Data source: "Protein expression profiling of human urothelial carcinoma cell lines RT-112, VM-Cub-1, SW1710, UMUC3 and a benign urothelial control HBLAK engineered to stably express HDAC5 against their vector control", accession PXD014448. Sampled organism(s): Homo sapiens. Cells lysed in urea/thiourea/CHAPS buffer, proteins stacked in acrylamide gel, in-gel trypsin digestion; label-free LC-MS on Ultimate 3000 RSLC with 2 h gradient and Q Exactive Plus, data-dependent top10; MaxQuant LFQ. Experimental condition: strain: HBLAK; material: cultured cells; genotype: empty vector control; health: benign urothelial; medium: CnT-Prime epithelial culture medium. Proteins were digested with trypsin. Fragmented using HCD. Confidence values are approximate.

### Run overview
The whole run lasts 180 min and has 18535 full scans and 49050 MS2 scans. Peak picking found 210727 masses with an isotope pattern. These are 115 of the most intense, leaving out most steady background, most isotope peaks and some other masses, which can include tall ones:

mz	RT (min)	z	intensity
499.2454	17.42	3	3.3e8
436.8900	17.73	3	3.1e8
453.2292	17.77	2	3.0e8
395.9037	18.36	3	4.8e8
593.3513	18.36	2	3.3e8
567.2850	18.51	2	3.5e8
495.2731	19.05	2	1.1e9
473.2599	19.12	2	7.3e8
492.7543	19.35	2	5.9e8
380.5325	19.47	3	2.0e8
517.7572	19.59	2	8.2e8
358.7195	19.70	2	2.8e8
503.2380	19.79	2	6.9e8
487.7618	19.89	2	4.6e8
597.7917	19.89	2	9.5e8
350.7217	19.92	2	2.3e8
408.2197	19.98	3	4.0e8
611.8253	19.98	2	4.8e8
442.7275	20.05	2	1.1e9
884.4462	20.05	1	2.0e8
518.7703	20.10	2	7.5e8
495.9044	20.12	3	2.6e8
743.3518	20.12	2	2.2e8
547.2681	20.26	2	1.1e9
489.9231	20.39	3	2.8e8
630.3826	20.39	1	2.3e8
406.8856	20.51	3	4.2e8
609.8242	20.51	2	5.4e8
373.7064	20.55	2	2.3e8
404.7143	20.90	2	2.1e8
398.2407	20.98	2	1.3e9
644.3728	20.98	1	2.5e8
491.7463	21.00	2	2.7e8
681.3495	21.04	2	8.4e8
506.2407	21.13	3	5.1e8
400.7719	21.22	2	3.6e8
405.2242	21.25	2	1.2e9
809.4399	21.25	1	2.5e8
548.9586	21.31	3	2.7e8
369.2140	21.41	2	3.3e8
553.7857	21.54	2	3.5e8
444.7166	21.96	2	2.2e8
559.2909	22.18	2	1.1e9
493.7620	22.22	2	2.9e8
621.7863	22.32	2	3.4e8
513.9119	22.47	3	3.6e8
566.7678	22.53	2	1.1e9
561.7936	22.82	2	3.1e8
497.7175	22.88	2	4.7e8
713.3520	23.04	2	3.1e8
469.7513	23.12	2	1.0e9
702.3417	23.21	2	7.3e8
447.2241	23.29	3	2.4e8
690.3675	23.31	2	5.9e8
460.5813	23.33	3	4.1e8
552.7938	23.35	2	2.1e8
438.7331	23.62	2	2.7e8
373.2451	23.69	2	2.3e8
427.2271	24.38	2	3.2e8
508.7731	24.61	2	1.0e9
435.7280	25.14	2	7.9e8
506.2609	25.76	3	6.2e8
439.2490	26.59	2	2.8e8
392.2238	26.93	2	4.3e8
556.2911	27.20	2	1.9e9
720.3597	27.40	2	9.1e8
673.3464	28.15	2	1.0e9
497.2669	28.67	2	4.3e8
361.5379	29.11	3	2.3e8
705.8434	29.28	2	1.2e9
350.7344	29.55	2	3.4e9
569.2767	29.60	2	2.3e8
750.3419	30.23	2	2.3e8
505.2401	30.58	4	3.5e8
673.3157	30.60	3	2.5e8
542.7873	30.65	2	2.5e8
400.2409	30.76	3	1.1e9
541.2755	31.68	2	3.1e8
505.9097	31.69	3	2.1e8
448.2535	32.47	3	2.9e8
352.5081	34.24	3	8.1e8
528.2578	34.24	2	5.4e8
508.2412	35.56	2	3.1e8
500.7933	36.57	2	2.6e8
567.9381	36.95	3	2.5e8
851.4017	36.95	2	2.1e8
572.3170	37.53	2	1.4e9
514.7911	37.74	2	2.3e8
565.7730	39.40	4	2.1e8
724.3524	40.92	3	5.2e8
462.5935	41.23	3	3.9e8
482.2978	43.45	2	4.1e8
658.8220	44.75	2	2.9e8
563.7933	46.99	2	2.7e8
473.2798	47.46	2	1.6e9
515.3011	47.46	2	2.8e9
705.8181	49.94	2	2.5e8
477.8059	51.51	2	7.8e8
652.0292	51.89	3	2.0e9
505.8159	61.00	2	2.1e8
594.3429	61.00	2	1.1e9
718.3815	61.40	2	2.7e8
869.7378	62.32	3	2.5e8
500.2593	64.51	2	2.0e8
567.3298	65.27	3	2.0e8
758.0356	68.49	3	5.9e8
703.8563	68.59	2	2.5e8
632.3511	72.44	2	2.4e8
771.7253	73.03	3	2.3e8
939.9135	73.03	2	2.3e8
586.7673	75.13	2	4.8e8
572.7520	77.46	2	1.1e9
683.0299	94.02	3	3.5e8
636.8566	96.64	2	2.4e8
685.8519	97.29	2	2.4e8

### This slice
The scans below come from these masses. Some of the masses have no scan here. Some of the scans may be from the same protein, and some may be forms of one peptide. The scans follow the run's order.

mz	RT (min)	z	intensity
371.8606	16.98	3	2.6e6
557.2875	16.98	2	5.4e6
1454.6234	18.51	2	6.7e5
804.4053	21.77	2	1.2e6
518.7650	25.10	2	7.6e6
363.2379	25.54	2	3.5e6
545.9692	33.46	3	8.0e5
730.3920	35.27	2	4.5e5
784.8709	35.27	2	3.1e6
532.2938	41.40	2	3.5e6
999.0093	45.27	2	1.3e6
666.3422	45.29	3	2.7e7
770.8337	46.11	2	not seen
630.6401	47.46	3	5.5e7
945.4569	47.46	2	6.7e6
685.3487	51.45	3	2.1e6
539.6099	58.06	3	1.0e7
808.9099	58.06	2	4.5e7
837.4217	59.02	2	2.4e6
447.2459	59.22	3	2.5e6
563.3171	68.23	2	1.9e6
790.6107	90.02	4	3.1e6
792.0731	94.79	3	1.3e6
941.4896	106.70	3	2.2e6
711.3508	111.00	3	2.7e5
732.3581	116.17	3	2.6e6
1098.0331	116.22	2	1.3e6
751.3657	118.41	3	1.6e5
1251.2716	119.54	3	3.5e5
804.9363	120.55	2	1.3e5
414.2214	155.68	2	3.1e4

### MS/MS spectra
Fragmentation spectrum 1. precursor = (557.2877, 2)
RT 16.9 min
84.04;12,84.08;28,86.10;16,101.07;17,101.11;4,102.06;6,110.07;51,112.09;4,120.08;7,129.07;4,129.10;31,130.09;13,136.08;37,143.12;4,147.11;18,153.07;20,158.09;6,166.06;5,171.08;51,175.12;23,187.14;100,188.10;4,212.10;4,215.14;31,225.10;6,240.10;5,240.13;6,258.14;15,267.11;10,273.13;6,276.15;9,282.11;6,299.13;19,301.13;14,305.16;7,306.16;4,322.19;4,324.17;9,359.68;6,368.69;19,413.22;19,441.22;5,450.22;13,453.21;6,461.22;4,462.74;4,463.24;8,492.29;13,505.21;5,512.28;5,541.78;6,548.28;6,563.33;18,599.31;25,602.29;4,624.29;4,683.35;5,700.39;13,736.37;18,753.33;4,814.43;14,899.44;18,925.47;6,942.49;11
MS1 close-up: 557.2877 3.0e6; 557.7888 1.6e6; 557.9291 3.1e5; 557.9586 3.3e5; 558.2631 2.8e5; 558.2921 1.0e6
Top candidate: TLYHSVHEK 99%
Source protein: Persulfide dioxygenase ETHE1, mitochondrial (ETHE1, O95571)
Peak identities: 187.14 -> a2+, 110.07 -> Imm-H, 136.08 -> Imm-Y, 129.10 -> y1-H2O+, 215.14 -> b2+, 84.08 -> Imm-K-NH3, 599.31 -> y5+, 368.69 -> y6++, 413.22 -> y3+, 147.11 -> y1+, 736.37 -> y6+, 899.44 -> y7+, 86.10 -> Imm-L/I, 258.14 -> y2-H2O+, 301.13 -> YH internal, 130.09 -> y1-NH3+, 450.22 -> y7++, 84.04 -> Imm-E-H2O, 267.11 -> HE internal, 276.15 -> y2+, 324.17 -> HSV internal, 102.06 -> Imm-E, 453.21 -> SVHE internal, 359.68 -> y6-H2O++, 225.10 -> HS internal, 273.13 -> YH-CO internal, 683.35 -> b6-H2O+, 512.28 -> y4+, 441.22 -> y7-H2O++, 602.29 -> b5+, 461.22 -> HSVH internal, 101.11 -> Imm-K, 306.16 -> HSV-H2O internal

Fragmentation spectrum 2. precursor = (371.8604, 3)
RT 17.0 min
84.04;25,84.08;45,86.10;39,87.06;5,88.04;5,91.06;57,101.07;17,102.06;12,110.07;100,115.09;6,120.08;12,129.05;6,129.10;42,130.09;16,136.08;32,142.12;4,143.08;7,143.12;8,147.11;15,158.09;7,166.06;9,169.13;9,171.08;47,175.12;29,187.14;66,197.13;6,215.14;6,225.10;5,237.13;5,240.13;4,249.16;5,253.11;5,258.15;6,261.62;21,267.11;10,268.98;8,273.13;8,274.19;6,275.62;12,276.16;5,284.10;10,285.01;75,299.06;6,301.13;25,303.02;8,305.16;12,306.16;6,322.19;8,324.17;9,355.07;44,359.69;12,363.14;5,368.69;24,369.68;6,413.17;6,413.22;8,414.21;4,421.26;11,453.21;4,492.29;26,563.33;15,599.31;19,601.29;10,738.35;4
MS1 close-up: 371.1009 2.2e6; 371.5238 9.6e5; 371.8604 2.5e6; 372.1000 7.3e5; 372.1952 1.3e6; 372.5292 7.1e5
The same neutral mass as scan 1, in a different charge state and at about the same time. The peaks in common include that scan's b2+, y1+, y2+, y5+ and y6++.
Top candidate: TLYHSVHEK 99%
Source protein: Persulfide dioxygenase ETHE1, mitochondrial (ETHE1, O95571)
Peak identities: 110.07 -> Imm-H, 187.14 -> a2+, 84.08 -> Imm-K-NH3, 129.10 -> y1-H2O+, 86.10 -> Imm-L/I, 136.08 -> Imm-Y, 84.04 -> Imm-E-H2O, 368.69 -> y6++, 599.31 -> y5+, 130.09 -> y1-NH3+, 147.11 -> y1+, 102.06 -> Imm-E, 359.69 -> y6-H2O++, 324.17 -> HSV internal, 258.15 -> y2-H2O+, 306.16 -> HSV-H2O internal, 215.14 -> b2+, 197.13 -> b2-H2O+, 276.16 -> y2+, 453.21 -> SVHE internal, 414.21 -> LYH internal

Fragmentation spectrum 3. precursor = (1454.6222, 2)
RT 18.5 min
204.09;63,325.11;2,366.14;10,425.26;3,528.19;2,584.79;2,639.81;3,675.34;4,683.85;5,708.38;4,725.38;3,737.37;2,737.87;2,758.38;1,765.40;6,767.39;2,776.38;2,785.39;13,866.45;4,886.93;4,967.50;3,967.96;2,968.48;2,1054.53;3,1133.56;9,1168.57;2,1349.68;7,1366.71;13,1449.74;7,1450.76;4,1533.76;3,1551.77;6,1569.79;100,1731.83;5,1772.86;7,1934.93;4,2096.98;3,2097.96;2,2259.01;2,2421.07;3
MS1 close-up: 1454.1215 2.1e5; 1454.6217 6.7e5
Top candidate: VVN(HexNAc2Hex7)STTGPGEHLR with an M+1 precursor 90%
Source protein: Thrombospondin-1 (THBS1, P07996)
Peak identities: 1569.79 -> Y1+, 204.09 -> HexNAc oxonium, 1366.71 -> Y0+, 785.39 -> Y1++, 366.14 -> HexHexNAc oxonium, 1772.86 -> Y2+, 765.40 -> y7+, 683.85 -> Y0++, 886.93 -> Y2++, 708.38 -> y6+, 866.45 -> y8+, 1934.93 -> Y3+, 1054.53 -> y10+, 425.26 -> y3+, 967.50 -> y9+, 2096.98 -> Y4+, 2259.01 -> Y5+, 528.19 -> Hex2HexNAc oxonium, 1168.57 -> y11+, 584.79 -> y11++, 967.96 -> Y3++

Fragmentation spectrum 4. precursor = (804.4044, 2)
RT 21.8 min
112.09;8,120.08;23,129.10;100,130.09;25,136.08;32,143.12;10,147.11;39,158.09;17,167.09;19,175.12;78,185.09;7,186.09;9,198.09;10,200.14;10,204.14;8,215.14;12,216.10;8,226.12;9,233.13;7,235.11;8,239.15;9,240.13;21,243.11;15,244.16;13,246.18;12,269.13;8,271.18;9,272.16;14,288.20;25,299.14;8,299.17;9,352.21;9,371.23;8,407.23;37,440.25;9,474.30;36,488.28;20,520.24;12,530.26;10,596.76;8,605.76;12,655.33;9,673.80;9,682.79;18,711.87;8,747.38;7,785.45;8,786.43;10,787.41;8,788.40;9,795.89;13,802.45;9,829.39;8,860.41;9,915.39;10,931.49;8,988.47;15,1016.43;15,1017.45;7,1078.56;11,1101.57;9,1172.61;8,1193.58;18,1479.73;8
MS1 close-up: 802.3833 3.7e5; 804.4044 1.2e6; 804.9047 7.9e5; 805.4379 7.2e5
Top candidate: KSGYAIQADEEQLR 99%
Source protein: Nucleoporin p54 (NUP54, Q7Z3B4)
Peak identities: 175.12 -> y1+, 136.08 -> Imm-Y, 288.20 -> y2+, 158.09 -> y1-NH3+, 988.47 -> y8+, 795.89 -> p-NH3++, 860.41 -> y7+, 1101.57 -> y9+, 271.18 -> y2-NH3+, 1172.61 -> y10+, 1479.73 -> y13+, 112.09 -> Imm-R-NH3

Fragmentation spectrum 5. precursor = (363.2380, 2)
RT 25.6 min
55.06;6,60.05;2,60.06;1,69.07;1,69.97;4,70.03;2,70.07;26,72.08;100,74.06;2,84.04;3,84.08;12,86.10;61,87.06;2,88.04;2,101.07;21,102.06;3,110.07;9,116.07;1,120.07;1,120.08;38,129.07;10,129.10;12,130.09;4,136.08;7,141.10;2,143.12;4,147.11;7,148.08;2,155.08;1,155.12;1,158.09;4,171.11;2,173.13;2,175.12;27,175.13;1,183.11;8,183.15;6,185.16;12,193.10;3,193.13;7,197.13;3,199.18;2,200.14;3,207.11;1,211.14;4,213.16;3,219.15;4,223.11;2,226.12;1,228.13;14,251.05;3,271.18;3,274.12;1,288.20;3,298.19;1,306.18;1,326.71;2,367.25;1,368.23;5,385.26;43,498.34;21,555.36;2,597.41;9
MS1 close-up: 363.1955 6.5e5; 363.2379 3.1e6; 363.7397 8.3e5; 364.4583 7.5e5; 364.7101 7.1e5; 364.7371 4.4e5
Top candidate: GAVLPIR 99%
Source protein: S-adenosylmethionine synthase isoform type-2 (MAT2A, P31153)
Peak identities: 72.08 -> Imm-V, 86.10 -> Imm-L/I, 385.26 -> y3+, 175.12 -> y1+, 70.07 -> Imm-P, 498.34 -> y4+, 101.07 -> a2+, 228.13 -> b3+, 185.16 -> VL-CO internal, 129.07 -> b2+, 597.41 -> y5+, 183.15 -> LP-CO internal, 368.23 -> y3-NH3+, 143.12 -> AV-CO internal, 211.14 -> LP internal, 158.09 -> y1-NH3+, 213.16 -> VL internal, 271.18 -> y2-NH3+, 200.14 -> a3+, 288.20 -> y2+, 171.11 -> AV internal, 367.25 -> y3-H2O+

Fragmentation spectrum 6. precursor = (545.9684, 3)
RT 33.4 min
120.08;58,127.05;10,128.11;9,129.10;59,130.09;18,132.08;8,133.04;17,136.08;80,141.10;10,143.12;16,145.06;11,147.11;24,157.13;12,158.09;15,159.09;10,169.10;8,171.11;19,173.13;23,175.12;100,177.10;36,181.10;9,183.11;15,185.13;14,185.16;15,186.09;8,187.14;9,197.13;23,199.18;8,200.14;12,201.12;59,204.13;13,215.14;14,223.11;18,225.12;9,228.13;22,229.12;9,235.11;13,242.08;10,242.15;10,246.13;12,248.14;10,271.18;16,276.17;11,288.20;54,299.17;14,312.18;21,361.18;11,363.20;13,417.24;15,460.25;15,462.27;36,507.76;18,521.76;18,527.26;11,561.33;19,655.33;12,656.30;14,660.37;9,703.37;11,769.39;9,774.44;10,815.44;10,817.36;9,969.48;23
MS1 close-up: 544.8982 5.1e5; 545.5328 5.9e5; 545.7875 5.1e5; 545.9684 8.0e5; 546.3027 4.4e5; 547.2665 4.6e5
Top candidate: LGGAIAAINSIQHNTR 99%
Source protein: Glycosyltransferase 8 domain-containing protein 1 (GLT8D1, Q68CQ7)
Peak identities: 175.12 -> y1+, 969.48 -> y8+, 228.13 -> b3+, 171.11 -> b2+, 143.12 -> a2+, 271.18 -> a4+, 158.09 -> y1-NH3+, 299.17 -> b4+, 655.33 -> y5+, 200.14 -> a3+, 527.26 -> y4+, 276.17 -> y2+, 242.15 -> GAI internal, 186.09 -> GGA internal

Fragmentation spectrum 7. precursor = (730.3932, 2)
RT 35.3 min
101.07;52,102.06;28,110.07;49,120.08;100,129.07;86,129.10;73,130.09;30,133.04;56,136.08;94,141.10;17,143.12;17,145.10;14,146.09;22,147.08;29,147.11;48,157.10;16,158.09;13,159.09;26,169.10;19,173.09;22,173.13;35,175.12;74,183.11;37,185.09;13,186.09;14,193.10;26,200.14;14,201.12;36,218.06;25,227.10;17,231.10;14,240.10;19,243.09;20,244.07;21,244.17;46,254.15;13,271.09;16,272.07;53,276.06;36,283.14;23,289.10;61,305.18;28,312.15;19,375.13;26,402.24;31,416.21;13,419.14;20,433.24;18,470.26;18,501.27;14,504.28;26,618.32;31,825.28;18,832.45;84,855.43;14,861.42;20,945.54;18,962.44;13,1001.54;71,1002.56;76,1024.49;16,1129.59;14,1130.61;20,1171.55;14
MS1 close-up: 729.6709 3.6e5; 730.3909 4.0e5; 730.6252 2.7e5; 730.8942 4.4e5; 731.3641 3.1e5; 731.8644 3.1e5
Top candidate: VTEQGITLTDVQR 99%
Source protein: Tensin-4 (TNS4, Q8IZW8)
Peak identities: 832.45 -> y7+, 1002.56 -> y9+, 175.12 -> y1+, 101.07 -> Imm-Q, 183.11 -> b2-H2O+, 201.12 -> b2+, 173.13 -> a2+, 618.32 -> y5+, 402.24 -> y3+, 102.06 -> Imm-E, 1130.61 -> y10+, 312.15 -> b3-H2O+, 945.54 -> y8+, 158.09 -> y1-NH3+
Probable second peptide in the scan: QC(cam)FYEDIAQGTK (2+, m/z 730.33): 147.11 -> y1+, 289.10 -> b2+, 305.18 -> y3+, 433.24 -> y4+, 504.28 -> y5+, 1024.49 -> y9+

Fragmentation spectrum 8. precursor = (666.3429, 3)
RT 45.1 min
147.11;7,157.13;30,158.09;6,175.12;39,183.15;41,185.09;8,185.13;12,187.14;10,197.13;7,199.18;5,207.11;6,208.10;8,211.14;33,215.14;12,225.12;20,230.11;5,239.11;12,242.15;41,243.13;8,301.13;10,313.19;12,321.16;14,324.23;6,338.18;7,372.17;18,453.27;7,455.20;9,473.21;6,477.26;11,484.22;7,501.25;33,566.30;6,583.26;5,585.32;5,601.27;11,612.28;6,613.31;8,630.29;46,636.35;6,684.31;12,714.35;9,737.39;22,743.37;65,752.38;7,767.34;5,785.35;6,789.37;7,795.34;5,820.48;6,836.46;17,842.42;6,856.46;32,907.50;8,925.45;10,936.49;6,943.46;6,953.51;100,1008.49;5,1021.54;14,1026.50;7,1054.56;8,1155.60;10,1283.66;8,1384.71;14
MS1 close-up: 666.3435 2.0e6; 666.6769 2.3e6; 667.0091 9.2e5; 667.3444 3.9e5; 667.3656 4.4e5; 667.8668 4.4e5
Top candidate: LQAYHTQTTPLIEYYR 99%
Source protein: Adenylate kinase 2, mitochondrial (AK2, P54819)
Peak identities: 953.51 -> y7+, 743.37 -> y5+, 630.29 -> y4+, 183.15 -> PL-CO internal, 242.15 -> b2+, 175.12 -> y1+, 501.25 -> y3+, 211.14 -> PL internal, 856.46 -> y6+, 225.12 -> b2-NH3+, 372.17 -> AYH internal, 321.16 -> y2-NH3+, 1384.71 -> y11+, 215.14 -> IE-CO internal, 239.11 -> HT internal, 313.19 -> b3+, 477.26 -> y7++, 1155.60 -> y9+, 301.13 -> YH internal, 925.45 -> b8-H2O+, 714.35 -> b6+, 1054.56 -> y8+, 1283.66 -> y10+, 613.31 -> b5+, 243.13 -> IE internal, 338.18 -> y2+, 752.38 -> y12-H2O++, 1026.50 -> b9-H2O+, 453.27 -> PLIE internal, 484.22 -> y3-NH3+, 936.49 -> y7-NH3+, 473.21 -> AYHT internal, 943.46 -> b8+, 158.09 -> y1-NH3+, 842.42 -> b7+, 612.28 -> y4-H2O+, 324.23 -> PLI internal, 230.11 -> TQ internal

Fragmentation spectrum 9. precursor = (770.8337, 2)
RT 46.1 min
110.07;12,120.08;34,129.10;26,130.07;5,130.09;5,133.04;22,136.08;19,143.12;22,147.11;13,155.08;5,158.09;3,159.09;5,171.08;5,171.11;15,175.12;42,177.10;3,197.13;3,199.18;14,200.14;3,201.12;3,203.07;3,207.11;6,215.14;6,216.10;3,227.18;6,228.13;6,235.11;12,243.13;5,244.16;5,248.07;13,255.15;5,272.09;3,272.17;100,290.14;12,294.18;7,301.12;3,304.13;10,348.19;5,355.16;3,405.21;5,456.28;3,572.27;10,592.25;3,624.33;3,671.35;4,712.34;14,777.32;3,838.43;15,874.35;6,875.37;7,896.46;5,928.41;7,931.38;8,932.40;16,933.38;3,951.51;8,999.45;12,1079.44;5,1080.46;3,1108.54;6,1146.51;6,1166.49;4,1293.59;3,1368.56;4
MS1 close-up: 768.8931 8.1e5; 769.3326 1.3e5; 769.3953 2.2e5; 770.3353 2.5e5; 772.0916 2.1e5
Top candidate: SC(cam)FFASEPYYNR 99%
Source protein: Isoform Sp100-C of Nuclear autoantigen Sp-100 (SP100, P23497-4)
Peak identities: 175.12 -> y1+, 120.08 -> Imm-F, 133.04 -> Imm-C(cam), 136.08 -> Imm-Y, 712.34 -> y5+, 248.07 -> b2+, 999.45 -> y8+, 928.41 -> y7+, 1146.51 -> y9+, 1293.59 -> y10+, 158.09 -> y1-NH3+

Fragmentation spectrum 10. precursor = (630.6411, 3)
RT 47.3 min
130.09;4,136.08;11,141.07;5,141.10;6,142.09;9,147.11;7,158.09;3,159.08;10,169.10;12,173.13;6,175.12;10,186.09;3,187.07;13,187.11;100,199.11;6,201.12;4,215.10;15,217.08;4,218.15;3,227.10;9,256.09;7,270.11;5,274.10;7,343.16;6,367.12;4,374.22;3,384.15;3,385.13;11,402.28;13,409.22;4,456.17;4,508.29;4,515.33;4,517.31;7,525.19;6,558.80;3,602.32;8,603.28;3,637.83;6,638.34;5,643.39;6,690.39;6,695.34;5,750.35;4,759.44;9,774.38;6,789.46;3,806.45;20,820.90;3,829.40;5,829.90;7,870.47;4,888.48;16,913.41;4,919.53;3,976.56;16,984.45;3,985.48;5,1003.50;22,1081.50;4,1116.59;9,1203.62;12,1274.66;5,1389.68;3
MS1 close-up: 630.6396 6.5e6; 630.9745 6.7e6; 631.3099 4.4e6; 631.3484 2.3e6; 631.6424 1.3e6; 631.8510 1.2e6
Top candidate: DVQGTDASLDEELDRVK 99%
Source protein: Stomatin-like protein 2, mitochondrial (STOML2, Q9UJZ1)
Peak identities: 187.11 -> a2+, 1003.50 -> y8+, 888.48 -> y7+, 215.10 -> b2+, 402.28 -> y3+, 187.07 -> DA internal, 1203.62 -> y10+, 159.08 -> GT internal, 759.44 -> y6+, 1116.59 -> y9+, 602.32 -> y10++, 256.09 -> GTD-H2O internal, 517.31 -> y4+, 147.11 -> y1+, 829.90 -> y15-NH3++, 274.10 -> GTD internal, 343.16 -> b3+, 774.38 -> y14++, 637.83 -> y11++, 173.13 -> SL-CO internal, 141.07 -> GT-H2O internal, 829.40 -> y15-H2O++, 1274.66 -> y11+, 695.34 -> y12++, 870.47 -> y7-H2O+, 130.09 -> y1-NH3+, 201.12 -> SL internal, 217.08 -> TD internal, 558.80 -> y9++, 186.09 -> QG internal, 158.09 -> QG-CO internal, 1389.68 -> y12+

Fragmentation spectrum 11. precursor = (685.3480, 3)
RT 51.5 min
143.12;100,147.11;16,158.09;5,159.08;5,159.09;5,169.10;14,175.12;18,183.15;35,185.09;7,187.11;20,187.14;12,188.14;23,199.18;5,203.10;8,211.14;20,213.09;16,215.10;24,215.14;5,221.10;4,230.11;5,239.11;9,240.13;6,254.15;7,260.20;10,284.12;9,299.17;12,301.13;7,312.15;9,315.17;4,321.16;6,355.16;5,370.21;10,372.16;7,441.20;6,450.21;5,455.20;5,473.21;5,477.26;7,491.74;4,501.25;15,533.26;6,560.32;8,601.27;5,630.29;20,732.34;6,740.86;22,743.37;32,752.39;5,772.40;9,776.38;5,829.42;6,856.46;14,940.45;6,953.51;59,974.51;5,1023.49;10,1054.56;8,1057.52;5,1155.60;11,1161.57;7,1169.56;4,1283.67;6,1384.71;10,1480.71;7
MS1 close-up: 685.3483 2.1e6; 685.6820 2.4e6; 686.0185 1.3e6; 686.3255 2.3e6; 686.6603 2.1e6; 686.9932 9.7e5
Relative to scan 8, this peptide measures about 57.02 Da heavier. Recurring here: scan 8's y5+, y6+, y7+, y7++, y8+, y9+, y10+ and y11+. Shifted by that mass: scan 8's b2+ to 299.17, b3+ to 370.21.
Top candidate: (cam)-LQAYHTQTTPLIEYYR 75%
Source protein: Adenylate kinase 2, mitochondrial (AK2, P54819), if the peptide is right
Peak identities: 143.12 -> a1+, 953.51 -> y7+, 183.15 -> PL-CO internal, 743.37 -> y5+, 630.29 -> y4+, 211.14 -> PL internal, 175.12 -> y1+, 501.25 -> y3+, 856.46 -> y6+, 299.17 -> b2+, 1155.60 -> y9+, 1384.71 -> y11+, 370.21 -> b3+, 239.11 -> HT internal, 203.10 -> TT internal, 1054.56 -> y8+, 301.13 -> YH internal, 185.09 -> TT-H2O internal, 477.26 -> y7++, 1283.67 -> y10+, 321.16 -> y2-NH3+, 752.39 -> y12-H2O++, 230.11 -> TQ internal, 158.09 -> y1-NH3+, 473.21 -> AYHT internal, 491.74 -> b8-H2O++, 221.10 -> HT-H2O internal

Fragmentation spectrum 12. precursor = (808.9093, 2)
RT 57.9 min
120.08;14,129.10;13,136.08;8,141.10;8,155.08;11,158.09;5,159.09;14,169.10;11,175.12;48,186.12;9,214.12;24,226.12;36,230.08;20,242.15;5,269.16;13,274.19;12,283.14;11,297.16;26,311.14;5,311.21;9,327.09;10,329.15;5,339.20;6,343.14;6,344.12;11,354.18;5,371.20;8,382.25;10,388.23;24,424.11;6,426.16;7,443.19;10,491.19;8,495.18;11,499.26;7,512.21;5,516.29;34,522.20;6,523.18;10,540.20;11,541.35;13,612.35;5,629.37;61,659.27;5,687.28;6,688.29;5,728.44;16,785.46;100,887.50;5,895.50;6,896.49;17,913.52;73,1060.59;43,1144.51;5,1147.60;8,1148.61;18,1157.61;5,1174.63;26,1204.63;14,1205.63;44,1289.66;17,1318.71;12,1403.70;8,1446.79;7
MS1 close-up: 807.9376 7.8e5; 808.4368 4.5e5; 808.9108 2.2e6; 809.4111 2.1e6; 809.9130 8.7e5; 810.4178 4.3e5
Top candidate: GGVNDNFQGVLQNVR 99%
Source protein: Thrombospondin-1 (THBS1, P07996)
Peak identities: 785.46 -> y7+, 913.52 -> y8+, 629.37 -> y5+, 175.12 -> y1+, 1060.59 -> y9+, 516.29 -> y4+, 1174.63 -> y10+, 214.12 -> b3+, 388.23 -> y3+, 230.08 -> ND internal, 1289.66 -> y11+, 896.49 -> y8-NH3+, 728.44 -> y6+, 120.08 -> Imm-F, 274.19 -> y2+, 540.20 -> b6-NH3+, 344.12 -> NDN internal, 443.19 -> b5+, 186.12 -> a3+, 371.20 -> y3-NH3+, 491.19 -> NDNF internal, 1403.70 -> y12+, 426.16 -> b5-NH3+, 499.26 -> y4-NH3+, 687.28 -> b7-NH3+, 1157.61 -> y10-NH3+, 311.14 -> b4-NH3+, 158.09 -> y1-NH3+, 612.35 -> y5-NH3+, 242.15 -> LQ internal, 329.15 -> VND internal

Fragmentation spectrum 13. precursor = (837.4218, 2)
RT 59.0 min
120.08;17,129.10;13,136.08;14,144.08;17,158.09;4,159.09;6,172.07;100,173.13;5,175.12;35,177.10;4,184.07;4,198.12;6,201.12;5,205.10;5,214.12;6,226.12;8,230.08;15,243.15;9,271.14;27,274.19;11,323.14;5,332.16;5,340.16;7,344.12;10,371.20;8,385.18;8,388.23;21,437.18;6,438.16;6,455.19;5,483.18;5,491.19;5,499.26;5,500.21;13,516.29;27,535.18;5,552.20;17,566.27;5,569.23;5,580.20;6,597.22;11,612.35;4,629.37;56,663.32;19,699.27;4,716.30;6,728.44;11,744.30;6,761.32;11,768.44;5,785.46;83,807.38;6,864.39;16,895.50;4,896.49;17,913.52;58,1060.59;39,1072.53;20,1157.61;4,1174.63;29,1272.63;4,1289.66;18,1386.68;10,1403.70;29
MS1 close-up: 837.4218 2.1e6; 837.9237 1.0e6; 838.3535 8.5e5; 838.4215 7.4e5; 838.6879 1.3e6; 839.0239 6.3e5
Compared with scan 12, the neutral mass is about 57.02 Da heavier. Shared peaks include scan 12's y5+, y6+, y7+, y8+, y9+, y10+, y11+ and y12+. Moved by the same mass: that scan's b3+ to 271.14, b5+ to 500.21.
Top candidate: (cam)-GGVNDNFQGVLQNVR 70%
Source protein: Thrombospondin-1 (THBS1, P07996), if the peptide is right
Peak identities: 172.07 -> b2+, 785.46 -> y7+, 913.52 -> y8+, 629.37 -> y5+, 1060.59 -> y9+, 175.12 -> y1+, 1174.63 -> y10+, 1403.70 -> y12+, 271.14 -> b3+, 516.29 -> y4+, 388.23 -> y3+, 1289.66 -> y11+, 144.08 -> a2+, 896.49 -> y8-NH3+, 120.08 -> Imm-F, 230.08 -> ND internal, 500.21 -> b5+, 274.19 -> y2+, 728.44 -> y6+, 761.32 -> b7+, 597.22 -> b6-NH3+, 1386.68 -> y12-NH3+, 344.12 -> NDN internal, 243.15 -> a3+, 385.18 -> b4+, 371.20 -> y3-NH3+, 214.12 -> VN internal, 744.30 -> b7-NH3+, 499.26 -> y4-NH3+, 768.44 -> y7-NH3+, 483.18 -> b5-NH3+, 491.19 -> NDNF internal, 1272.63 -> y11-NH3+, 612.35 -> y5-NH3+, 158.09 -> y1-NH3+, 1157.61 -> y10-NH3+

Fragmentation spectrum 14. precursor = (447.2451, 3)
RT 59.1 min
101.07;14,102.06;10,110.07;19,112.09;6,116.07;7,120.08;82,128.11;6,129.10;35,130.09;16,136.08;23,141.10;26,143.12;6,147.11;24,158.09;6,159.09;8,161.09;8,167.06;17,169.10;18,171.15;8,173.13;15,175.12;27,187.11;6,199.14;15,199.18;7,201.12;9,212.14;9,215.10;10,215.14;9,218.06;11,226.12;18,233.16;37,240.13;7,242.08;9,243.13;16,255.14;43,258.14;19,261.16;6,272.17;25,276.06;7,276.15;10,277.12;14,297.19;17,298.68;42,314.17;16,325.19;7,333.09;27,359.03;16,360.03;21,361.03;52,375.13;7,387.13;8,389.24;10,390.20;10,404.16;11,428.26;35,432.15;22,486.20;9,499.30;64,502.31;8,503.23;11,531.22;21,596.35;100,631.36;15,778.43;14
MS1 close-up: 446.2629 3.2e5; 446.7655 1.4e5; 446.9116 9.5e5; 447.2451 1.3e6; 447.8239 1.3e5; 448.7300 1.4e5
Top candidate: KQMQDIPINPR 80%
Source protein: DNA polymerase iota (POLI, Q9UNA4), if the peptide is right
Peak identities: 596.35 -> y5+, 120.08 -> b2-H2O++, 499.30 -> y4+, 255.14 -> y2-NH3+, 298.68 -> y5++, 175.12 -> y1+, 272.17 -> y2+, 101.07 -> Imm-Q, 240.13 -> b2-NH3+, 325.19 -> PIN internal, 375.13 -> MQD internal, 158.09 -> y1-NH3+, 112.09 -> Imm-R-NH3
Probable second peptide in the scan: LFELLEK (2+, m/z 446.26): 147.11 -> y1+, 261.16 -> b2+, 276.15 -> y2+, 389.24 -> y3+, 390.20 -> b3+, 631.36 -> y5+, 778.43 -> y6+

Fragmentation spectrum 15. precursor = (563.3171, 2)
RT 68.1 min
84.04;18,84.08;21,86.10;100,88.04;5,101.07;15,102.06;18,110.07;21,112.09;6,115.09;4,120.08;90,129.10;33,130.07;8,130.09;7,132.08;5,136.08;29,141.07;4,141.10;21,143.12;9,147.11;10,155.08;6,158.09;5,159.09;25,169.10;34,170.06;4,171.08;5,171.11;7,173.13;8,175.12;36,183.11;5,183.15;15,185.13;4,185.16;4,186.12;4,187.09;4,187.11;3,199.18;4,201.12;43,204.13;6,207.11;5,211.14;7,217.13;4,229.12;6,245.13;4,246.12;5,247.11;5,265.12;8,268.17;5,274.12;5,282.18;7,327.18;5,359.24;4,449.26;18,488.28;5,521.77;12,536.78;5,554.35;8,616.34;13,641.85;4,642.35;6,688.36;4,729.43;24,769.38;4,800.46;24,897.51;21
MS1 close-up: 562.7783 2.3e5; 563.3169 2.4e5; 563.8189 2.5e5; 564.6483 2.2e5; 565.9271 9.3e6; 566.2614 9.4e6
Top candidate: DLPALQEALR 99%
Source protein: V-type proton ATPase 116 kDa subunit a 3 (TCIRG1, Q13488)
Peak identities: 86.10 -> Imm-L/I, 201.12 -> a2+, 175.12 -> y1+, 800.46 -> y7+, 729.43 -> y6+, 897.51 -> y8+, 449.26 -> y8++, 84.04 -> Imm-E-H2O, 102.06 -> Imm-E, 101.07 -> Imm-Q, 616.34 -> y5+, 282.18 -> LPA internal, 229.12 -> b2+, 112.09 -> Imm-R-NH3, 488.28 -> y4+, 158.09 -> y1-NH3+, 88.04 -> a1+, 359.24 -> y3+

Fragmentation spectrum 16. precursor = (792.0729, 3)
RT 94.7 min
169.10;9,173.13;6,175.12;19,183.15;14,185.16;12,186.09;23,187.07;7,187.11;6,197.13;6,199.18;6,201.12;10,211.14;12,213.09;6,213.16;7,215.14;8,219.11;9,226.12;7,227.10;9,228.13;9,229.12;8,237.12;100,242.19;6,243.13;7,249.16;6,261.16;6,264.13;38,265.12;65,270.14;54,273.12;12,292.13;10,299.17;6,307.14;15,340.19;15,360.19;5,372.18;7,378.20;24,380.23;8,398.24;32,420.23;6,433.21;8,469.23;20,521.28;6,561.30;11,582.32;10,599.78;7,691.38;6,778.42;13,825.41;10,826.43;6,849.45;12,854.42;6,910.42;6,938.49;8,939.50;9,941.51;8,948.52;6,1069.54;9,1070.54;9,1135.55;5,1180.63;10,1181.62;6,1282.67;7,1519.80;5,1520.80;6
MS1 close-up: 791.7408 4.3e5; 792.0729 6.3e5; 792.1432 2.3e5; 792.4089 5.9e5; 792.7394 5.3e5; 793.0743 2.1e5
Top candidate: (cam)-AYWQVHLDQVEVASGLTLC(cam)K 40%
Source protein: Cathepsin D (CTSD, P07339), if the peptide is right
Peak identities: 264.13 -> a2+, 307.14 -> y2+, 778.42 -> y7+, 849.45 -> y8+, 292.13 -> b2+, 599.78 -> b9++, 826.43 -> y15-H2O++, 948.52 -> y9+, 691.38 -> y6+, 521.28 -> y4+, 420.23 -> y3+

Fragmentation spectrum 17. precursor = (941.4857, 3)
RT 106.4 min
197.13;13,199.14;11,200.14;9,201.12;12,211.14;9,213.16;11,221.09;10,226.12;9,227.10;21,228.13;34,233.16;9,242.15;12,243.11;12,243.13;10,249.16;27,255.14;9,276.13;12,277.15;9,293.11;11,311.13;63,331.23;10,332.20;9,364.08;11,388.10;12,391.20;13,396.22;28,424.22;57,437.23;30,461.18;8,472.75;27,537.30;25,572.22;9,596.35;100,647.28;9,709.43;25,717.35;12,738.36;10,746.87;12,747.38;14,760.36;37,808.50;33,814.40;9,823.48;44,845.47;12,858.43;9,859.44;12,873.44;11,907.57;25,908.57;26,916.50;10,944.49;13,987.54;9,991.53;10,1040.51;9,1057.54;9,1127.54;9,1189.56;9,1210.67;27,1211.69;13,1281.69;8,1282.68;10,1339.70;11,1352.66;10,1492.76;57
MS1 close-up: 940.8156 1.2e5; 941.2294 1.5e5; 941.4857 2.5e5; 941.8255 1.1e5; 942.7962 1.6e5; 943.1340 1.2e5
Top candidate: QAQ(-nh3)ILASEAEKAEQINQAAGEASAVLAK 20%; alternatively Q(-nh3)AQILASEAEKAEQINQAAGEASAVLAK 20%
Source protein: Stomatin-like protein 2, mitochondrial (STOML2, Q9UJZ1), if the peptide is right
Peak identities (top candidate): 311.13 -> b3+, 424.22 -> b4+, 396.22 -> a4+, 537.30 -> b5+, 845.47 -> y9+, 201.12 -> y2-NH3+, 331.23 -> y3+, 916.50 -> y10+, 1352.66 -> b13+, 987.54 -> y11+, 200.14 -> y2-H2O+

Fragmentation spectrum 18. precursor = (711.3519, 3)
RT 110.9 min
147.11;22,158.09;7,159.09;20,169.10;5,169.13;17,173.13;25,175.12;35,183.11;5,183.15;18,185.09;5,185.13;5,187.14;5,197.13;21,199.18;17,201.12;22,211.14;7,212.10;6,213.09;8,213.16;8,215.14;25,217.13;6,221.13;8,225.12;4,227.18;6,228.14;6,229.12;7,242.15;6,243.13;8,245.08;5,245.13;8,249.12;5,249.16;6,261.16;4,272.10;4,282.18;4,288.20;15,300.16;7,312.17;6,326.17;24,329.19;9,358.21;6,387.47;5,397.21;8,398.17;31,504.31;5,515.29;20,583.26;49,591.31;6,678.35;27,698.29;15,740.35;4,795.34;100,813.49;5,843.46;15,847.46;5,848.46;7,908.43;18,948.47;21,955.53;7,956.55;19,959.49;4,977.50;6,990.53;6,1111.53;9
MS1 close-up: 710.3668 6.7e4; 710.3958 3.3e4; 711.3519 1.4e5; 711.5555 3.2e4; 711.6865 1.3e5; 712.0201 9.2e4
Top candidate: SLDKFIEDYLLPDTC(cam)FR 99%
Source protein: 2'-5'-oligoadenylate synthase 1 (OAS1, P00973)
Peak identities: 795.34 -> y6+, 583.26 -> y4+, 175.12 -> y1+, 398.17 -> y6++, 173.13 -> a2+, 215.14 -> IE-CO internal, 326.17 -> LPD internal, 201.12 -> b2+, 948.47 -> b8+, 183.15 -> LP-CO internal, 908.43 -> y7+, 199.18 -> LL-CO internal, 698.29 -> y5+, 1111.53 -> b9+, 243.13 -> IE internal, 213.09 -> PD internal, 211.14 -> LP internal, 229.12 -> LD internal, 158.09 -> y1-NH3+, 591.31 -> b5+, 227.18 -> LL internal, 185.09 -> PD-CO internal, 245.08 -> ED internal, 183.11 -> b2-H2O+, 261.16 -> FI internal, 225.12 -> IE-H2O internal

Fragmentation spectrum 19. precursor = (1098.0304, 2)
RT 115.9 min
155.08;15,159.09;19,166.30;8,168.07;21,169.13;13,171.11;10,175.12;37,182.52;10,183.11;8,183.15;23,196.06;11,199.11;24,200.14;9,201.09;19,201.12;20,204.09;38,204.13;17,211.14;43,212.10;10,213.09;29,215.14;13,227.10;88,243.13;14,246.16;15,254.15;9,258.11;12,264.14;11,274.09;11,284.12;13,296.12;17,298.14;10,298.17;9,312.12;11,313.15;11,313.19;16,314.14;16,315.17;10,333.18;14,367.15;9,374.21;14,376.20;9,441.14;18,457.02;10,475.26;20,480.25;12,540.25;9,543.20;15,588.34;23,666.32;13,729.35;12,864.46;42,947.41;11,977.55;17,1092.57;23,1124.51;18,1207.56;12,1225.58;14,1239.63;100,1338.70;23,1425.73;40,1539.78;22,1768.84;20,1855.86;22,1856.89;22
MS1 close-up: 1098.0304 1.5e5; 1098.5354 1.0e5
Top candidate: IPESGGDNSVFDIFELTGAAR 99%
Source protein: Thrombospondin-1 (THBS1, P07996)
Peak identities: 1239.63 -> y11+, 211.14 -> b2+, 864.46 -> y8+, 1425.73 -> y13+, 175.12 -> y1+, 1092.57 -> y10+, 183.15 -> a2+, 588.34 -> y6+, 1338.70 -> y12+, 1539.78 -> y14+, 1855.86 -> y18+, 1768.84 -> y17+, 475.26 -> y5+, 296.12 -> PES-H2O internal, 977.55 -> y9+, 314.14 -> PES internal, 246.16 -> y2+, 543.20 -> PESGGD internal, 374.21 -> y4+

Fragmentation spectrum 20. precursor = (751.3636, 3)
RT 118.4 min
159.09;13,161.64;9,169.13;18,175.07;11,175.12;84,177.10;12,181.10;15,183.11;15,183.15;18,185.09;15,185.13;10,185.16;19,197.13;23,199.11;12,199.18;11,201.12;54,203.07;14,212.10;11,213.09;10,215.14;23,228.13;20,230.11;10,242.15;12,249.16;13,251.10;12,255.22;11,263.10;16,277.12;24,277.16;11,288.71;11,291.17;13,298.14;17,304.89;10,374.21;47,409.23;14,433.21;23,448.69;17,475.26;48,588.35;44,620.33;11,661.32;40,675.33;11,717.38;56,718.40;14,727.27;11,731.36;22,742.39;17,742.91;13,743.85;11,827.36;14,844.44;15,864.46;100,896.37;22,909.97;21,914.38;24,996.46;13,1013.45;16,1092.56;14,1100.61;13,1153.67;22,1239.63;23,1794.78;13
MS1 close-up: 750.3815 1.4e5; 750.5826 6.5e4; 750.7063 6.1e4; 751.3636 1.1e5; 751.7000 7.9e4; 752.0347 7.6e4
Relative to scan 19, this peptide measures about 57.02 Da heavier. Shared peaks include that scan's y1+, y4+, y5+, y6+, y8+, y10+ and y11+.
Top candidate: (cam)-IPESGGDNSVFDIFELTGAAR 55%
Source protein: Thrombospondin-1 (THBS1, P07996), if the peptide is right
Peak identities: 864.46 -> y8+, 175.12 -> y1+, 717.38 -> y7+, 475.26 -> y5+, 374.21 -> y4+, 588.35 -> y6+, 914.38 -> b9+, 1239.63 -> y11+, 896.37 -> b9-H2O+, 1013.45 -> b10+, 1092.56 -> y10+, 827.36 -> b8+, 620.33 -> y11++, 212.10 -> TGA-H2O internal, 230.11 -> TGA internal

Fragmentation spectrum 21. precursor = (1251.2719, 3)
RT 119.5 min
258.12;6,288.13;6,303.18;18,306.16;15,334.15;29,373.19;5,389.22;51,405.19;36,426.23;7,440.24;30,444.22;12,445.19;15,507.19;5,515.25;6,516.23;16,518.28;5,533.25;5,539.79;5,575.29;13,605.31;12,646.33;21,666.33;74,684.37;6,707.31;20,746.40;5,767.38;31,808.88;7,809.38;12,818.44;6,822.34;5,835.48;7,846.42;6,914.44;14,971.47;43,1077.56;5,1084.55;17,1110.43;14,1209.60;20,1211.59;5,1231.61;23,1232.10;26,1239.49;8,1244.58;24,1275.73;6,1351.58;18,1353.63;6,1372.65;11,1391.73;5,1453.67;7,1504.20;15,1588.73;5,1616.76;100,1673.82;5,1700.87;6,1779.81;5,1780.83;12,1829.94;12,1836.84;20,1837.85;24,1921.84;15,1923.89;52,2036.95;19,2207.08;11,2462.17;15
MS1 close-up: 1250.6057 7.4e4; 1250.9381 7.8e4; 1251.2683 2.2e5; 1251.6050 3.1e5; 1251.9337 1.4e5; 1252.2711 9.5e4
Top candidate: LQFWAVTAEN(deam)EPSAGLLSGYPFQC(cam)LGFTPEHQR 95%
Source protein: Lysosomal acid glucosylceramidase (GBA1, P04062)
Peak identities: 1616.76 -> y13+, 666.33 -> y5+, 1923.89 -> y16+, 389.22 -> b3+, 971.47 -> y8+, 405.19 -> FWA internal, 767.38 -> y6+, 440.24 -> y3+, 334.15 -> FW internal, 1837.85 -> y15+ M+1, 1244.58 -> y10+, 1231.61 -> y22++, 646.33 -> b5+, 1836.84 -> y15+, 2036.95 -> y17+, 303.18 -> y2+, 1084.55 -> y9+, 306.16 -> FW-CO internal, 2462.17 -> y22+, 1504.20 -> y27++, 914.44 -> y7+, 575.29 -> b4+, 1780.83 -> b32-NH3++, 809.38 -> y13++ M+1, 1372.65 -> y11+, 2207.08 -> y19+, 426.23 -> PSAGL internal, 808.88 -> y13++, 1453.67 -> y26++, 1353.63 -> y24++, 258.12 -> WA internal, 1779.81 -> y14+, 373.19 -> PFQ internal, 533.25 -> QFWA internal

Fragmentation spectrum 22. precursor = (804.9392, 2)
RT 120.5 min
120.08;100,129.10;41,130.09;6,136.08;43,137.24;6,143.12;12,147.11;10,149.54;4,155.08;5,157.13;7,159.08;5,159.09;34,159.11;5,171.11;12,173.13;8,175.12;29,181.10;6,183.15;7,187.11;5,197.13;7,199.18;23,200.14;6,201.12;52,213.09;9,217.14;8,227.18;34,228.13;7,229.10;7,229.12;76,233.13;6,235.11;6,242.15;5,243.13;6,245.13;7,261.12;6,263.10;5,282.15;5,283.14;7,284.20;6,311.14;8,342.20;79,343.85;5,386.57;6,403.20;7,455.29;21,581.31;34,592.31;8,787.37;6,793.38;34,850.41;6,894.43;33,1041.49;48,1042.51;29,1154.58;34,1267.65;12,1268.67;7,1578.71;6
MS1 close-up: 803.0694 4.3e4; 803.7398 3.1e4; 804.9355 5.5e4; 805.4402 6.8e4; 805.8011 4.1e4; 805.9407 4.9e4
Top candidate: DIIILFTPDFTASR 99%
Source protein: Transmembrane protein 131 (TMEM131, Q92545)
Peak identities: 120.08 -> Imm-F, 342.20 -> b3+, 229.12 -> b2+, 201.12 -> a2+, 1041.49 -> y9+, 581.31 -> y5+, 227.18 -> II internal, 1154.58 -> y10+, 793.38 -> y7+, 894.43 -> y8+, 175.12 -> y1+, 199.18 -> II-CO internal, 455.29 -> b4+, 1267.65 -> y11+, 213.09 -> PD internal, 245.13 -> y2-NH3+, 235.11 -> DF-CO internal, 263.10 -> DF internal

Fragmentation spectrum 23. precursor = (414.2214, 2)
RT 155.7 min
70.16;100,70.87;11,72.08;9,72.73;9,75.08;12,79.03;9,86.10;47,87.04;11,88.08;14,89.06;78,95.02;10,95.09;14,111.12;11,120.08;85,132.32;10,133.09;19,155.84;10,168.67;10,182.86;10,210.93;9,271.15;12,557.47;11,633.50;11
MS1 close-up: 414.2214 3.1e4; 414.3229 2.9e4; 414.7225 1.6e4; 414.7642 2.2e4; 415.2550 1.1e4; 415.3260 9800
Top candidate: no reliable match

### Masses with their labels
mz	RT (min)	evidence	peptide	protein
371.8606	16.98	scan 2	TLYHSVHEK	ETHE1
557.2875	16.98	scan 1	TLYHSVHEK	ETHE1
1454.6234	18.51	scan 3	VVN(HexNAc2Hex7)STTGPGEHLR with an M+1 precursor	THBS1
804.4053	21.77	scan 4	KSGYAIQADEEQLR	NUP54
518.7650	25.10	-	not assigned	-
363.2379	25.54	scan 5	GAVLPIR	MAT2A
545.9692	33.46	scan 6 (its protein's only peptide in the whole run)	LGGAIAAINSIQHNTR	GLT8D1 (rests on one peptide)
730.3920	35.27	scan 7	VTEQGITLTDVQR	TNS4
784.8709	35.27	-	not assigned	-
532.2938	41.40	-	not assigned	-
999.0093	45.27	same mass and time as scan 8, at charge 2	LQAYHTQTTPLIEYYR	AK2
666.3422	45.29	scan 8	LQAYHTQTTPLIEYYR	AK2
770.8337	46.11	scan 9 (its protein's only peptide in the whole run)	SC(cam)FFASEPYYNR	SP100 (rests on one peptide)
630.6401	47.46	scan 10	DVQGTDASLDEELDRVK	STOML2
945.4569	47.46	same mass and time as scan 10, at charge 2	DVQGTDASLDEELDRVK	STOML2
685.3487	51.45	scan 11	(cam)-LQAYHTQTTPLIEYYR (uncertain)	AK2, if the peptide is right
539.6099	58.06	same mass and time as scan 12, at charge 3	GGVNDNFQGVLQNVR	THBS1
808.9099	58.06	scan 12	GGVNDNFQGVLQNVR	THBS1
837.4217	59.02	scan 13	(cam)-GGVNDNFQGVLQNVR (uncertain)	THBS1, if the peptide is right
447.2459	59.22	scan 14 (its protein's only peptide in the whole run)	KQMQDIPINPR (uncertain)	POLI, if the peptide is right (rests on one peptide)
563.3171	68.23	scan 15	DLPALQEALR	TCIRG1
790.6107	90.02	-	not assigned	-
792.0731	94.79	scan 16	(cam)-AYWQVHLDQVEVASGLTLC(cam)K (only a guess)	CTSD, if the peptide is right
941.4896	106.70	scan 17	QAQ(-nh3)ILASEAEKAEQINQAAGEASAVLAK (only a guess)	STOML2, if the peptide is right
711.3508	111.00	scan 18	SLDKFIEDYLLPDTC(cam)FR	OAS1
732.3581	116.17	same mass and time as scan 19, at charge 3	IPESGGDNSVFDIFELTGAAR	THBS1
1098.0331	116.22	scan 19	IPESGGDNSVFDIFELTGAAR	THBS1
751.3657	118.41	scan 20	(cam)-IPESGGDNSVFDIFELTGAAR (uncertain)	THBS1, if the peptide is right
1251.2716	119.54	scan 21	LQFWAVTAEN(deam)EPSAGLLSGYPFQC(cam)LGFTPEHQR	GBA1
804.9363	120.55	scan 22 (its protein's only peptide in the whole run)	DIIILFTPDFTASR	TMEM131 (rests on one peptide)
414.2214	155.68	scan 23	not assigned	-

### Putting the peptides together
- Scans 3, 12 and 19: 3 peptides of Thrombospondin-1 (THBS1, P07996). These scans cover residues 21-41, 202-216 and 1065-1077 of its 1170 residues. Scans 13 and 20 may belong here too.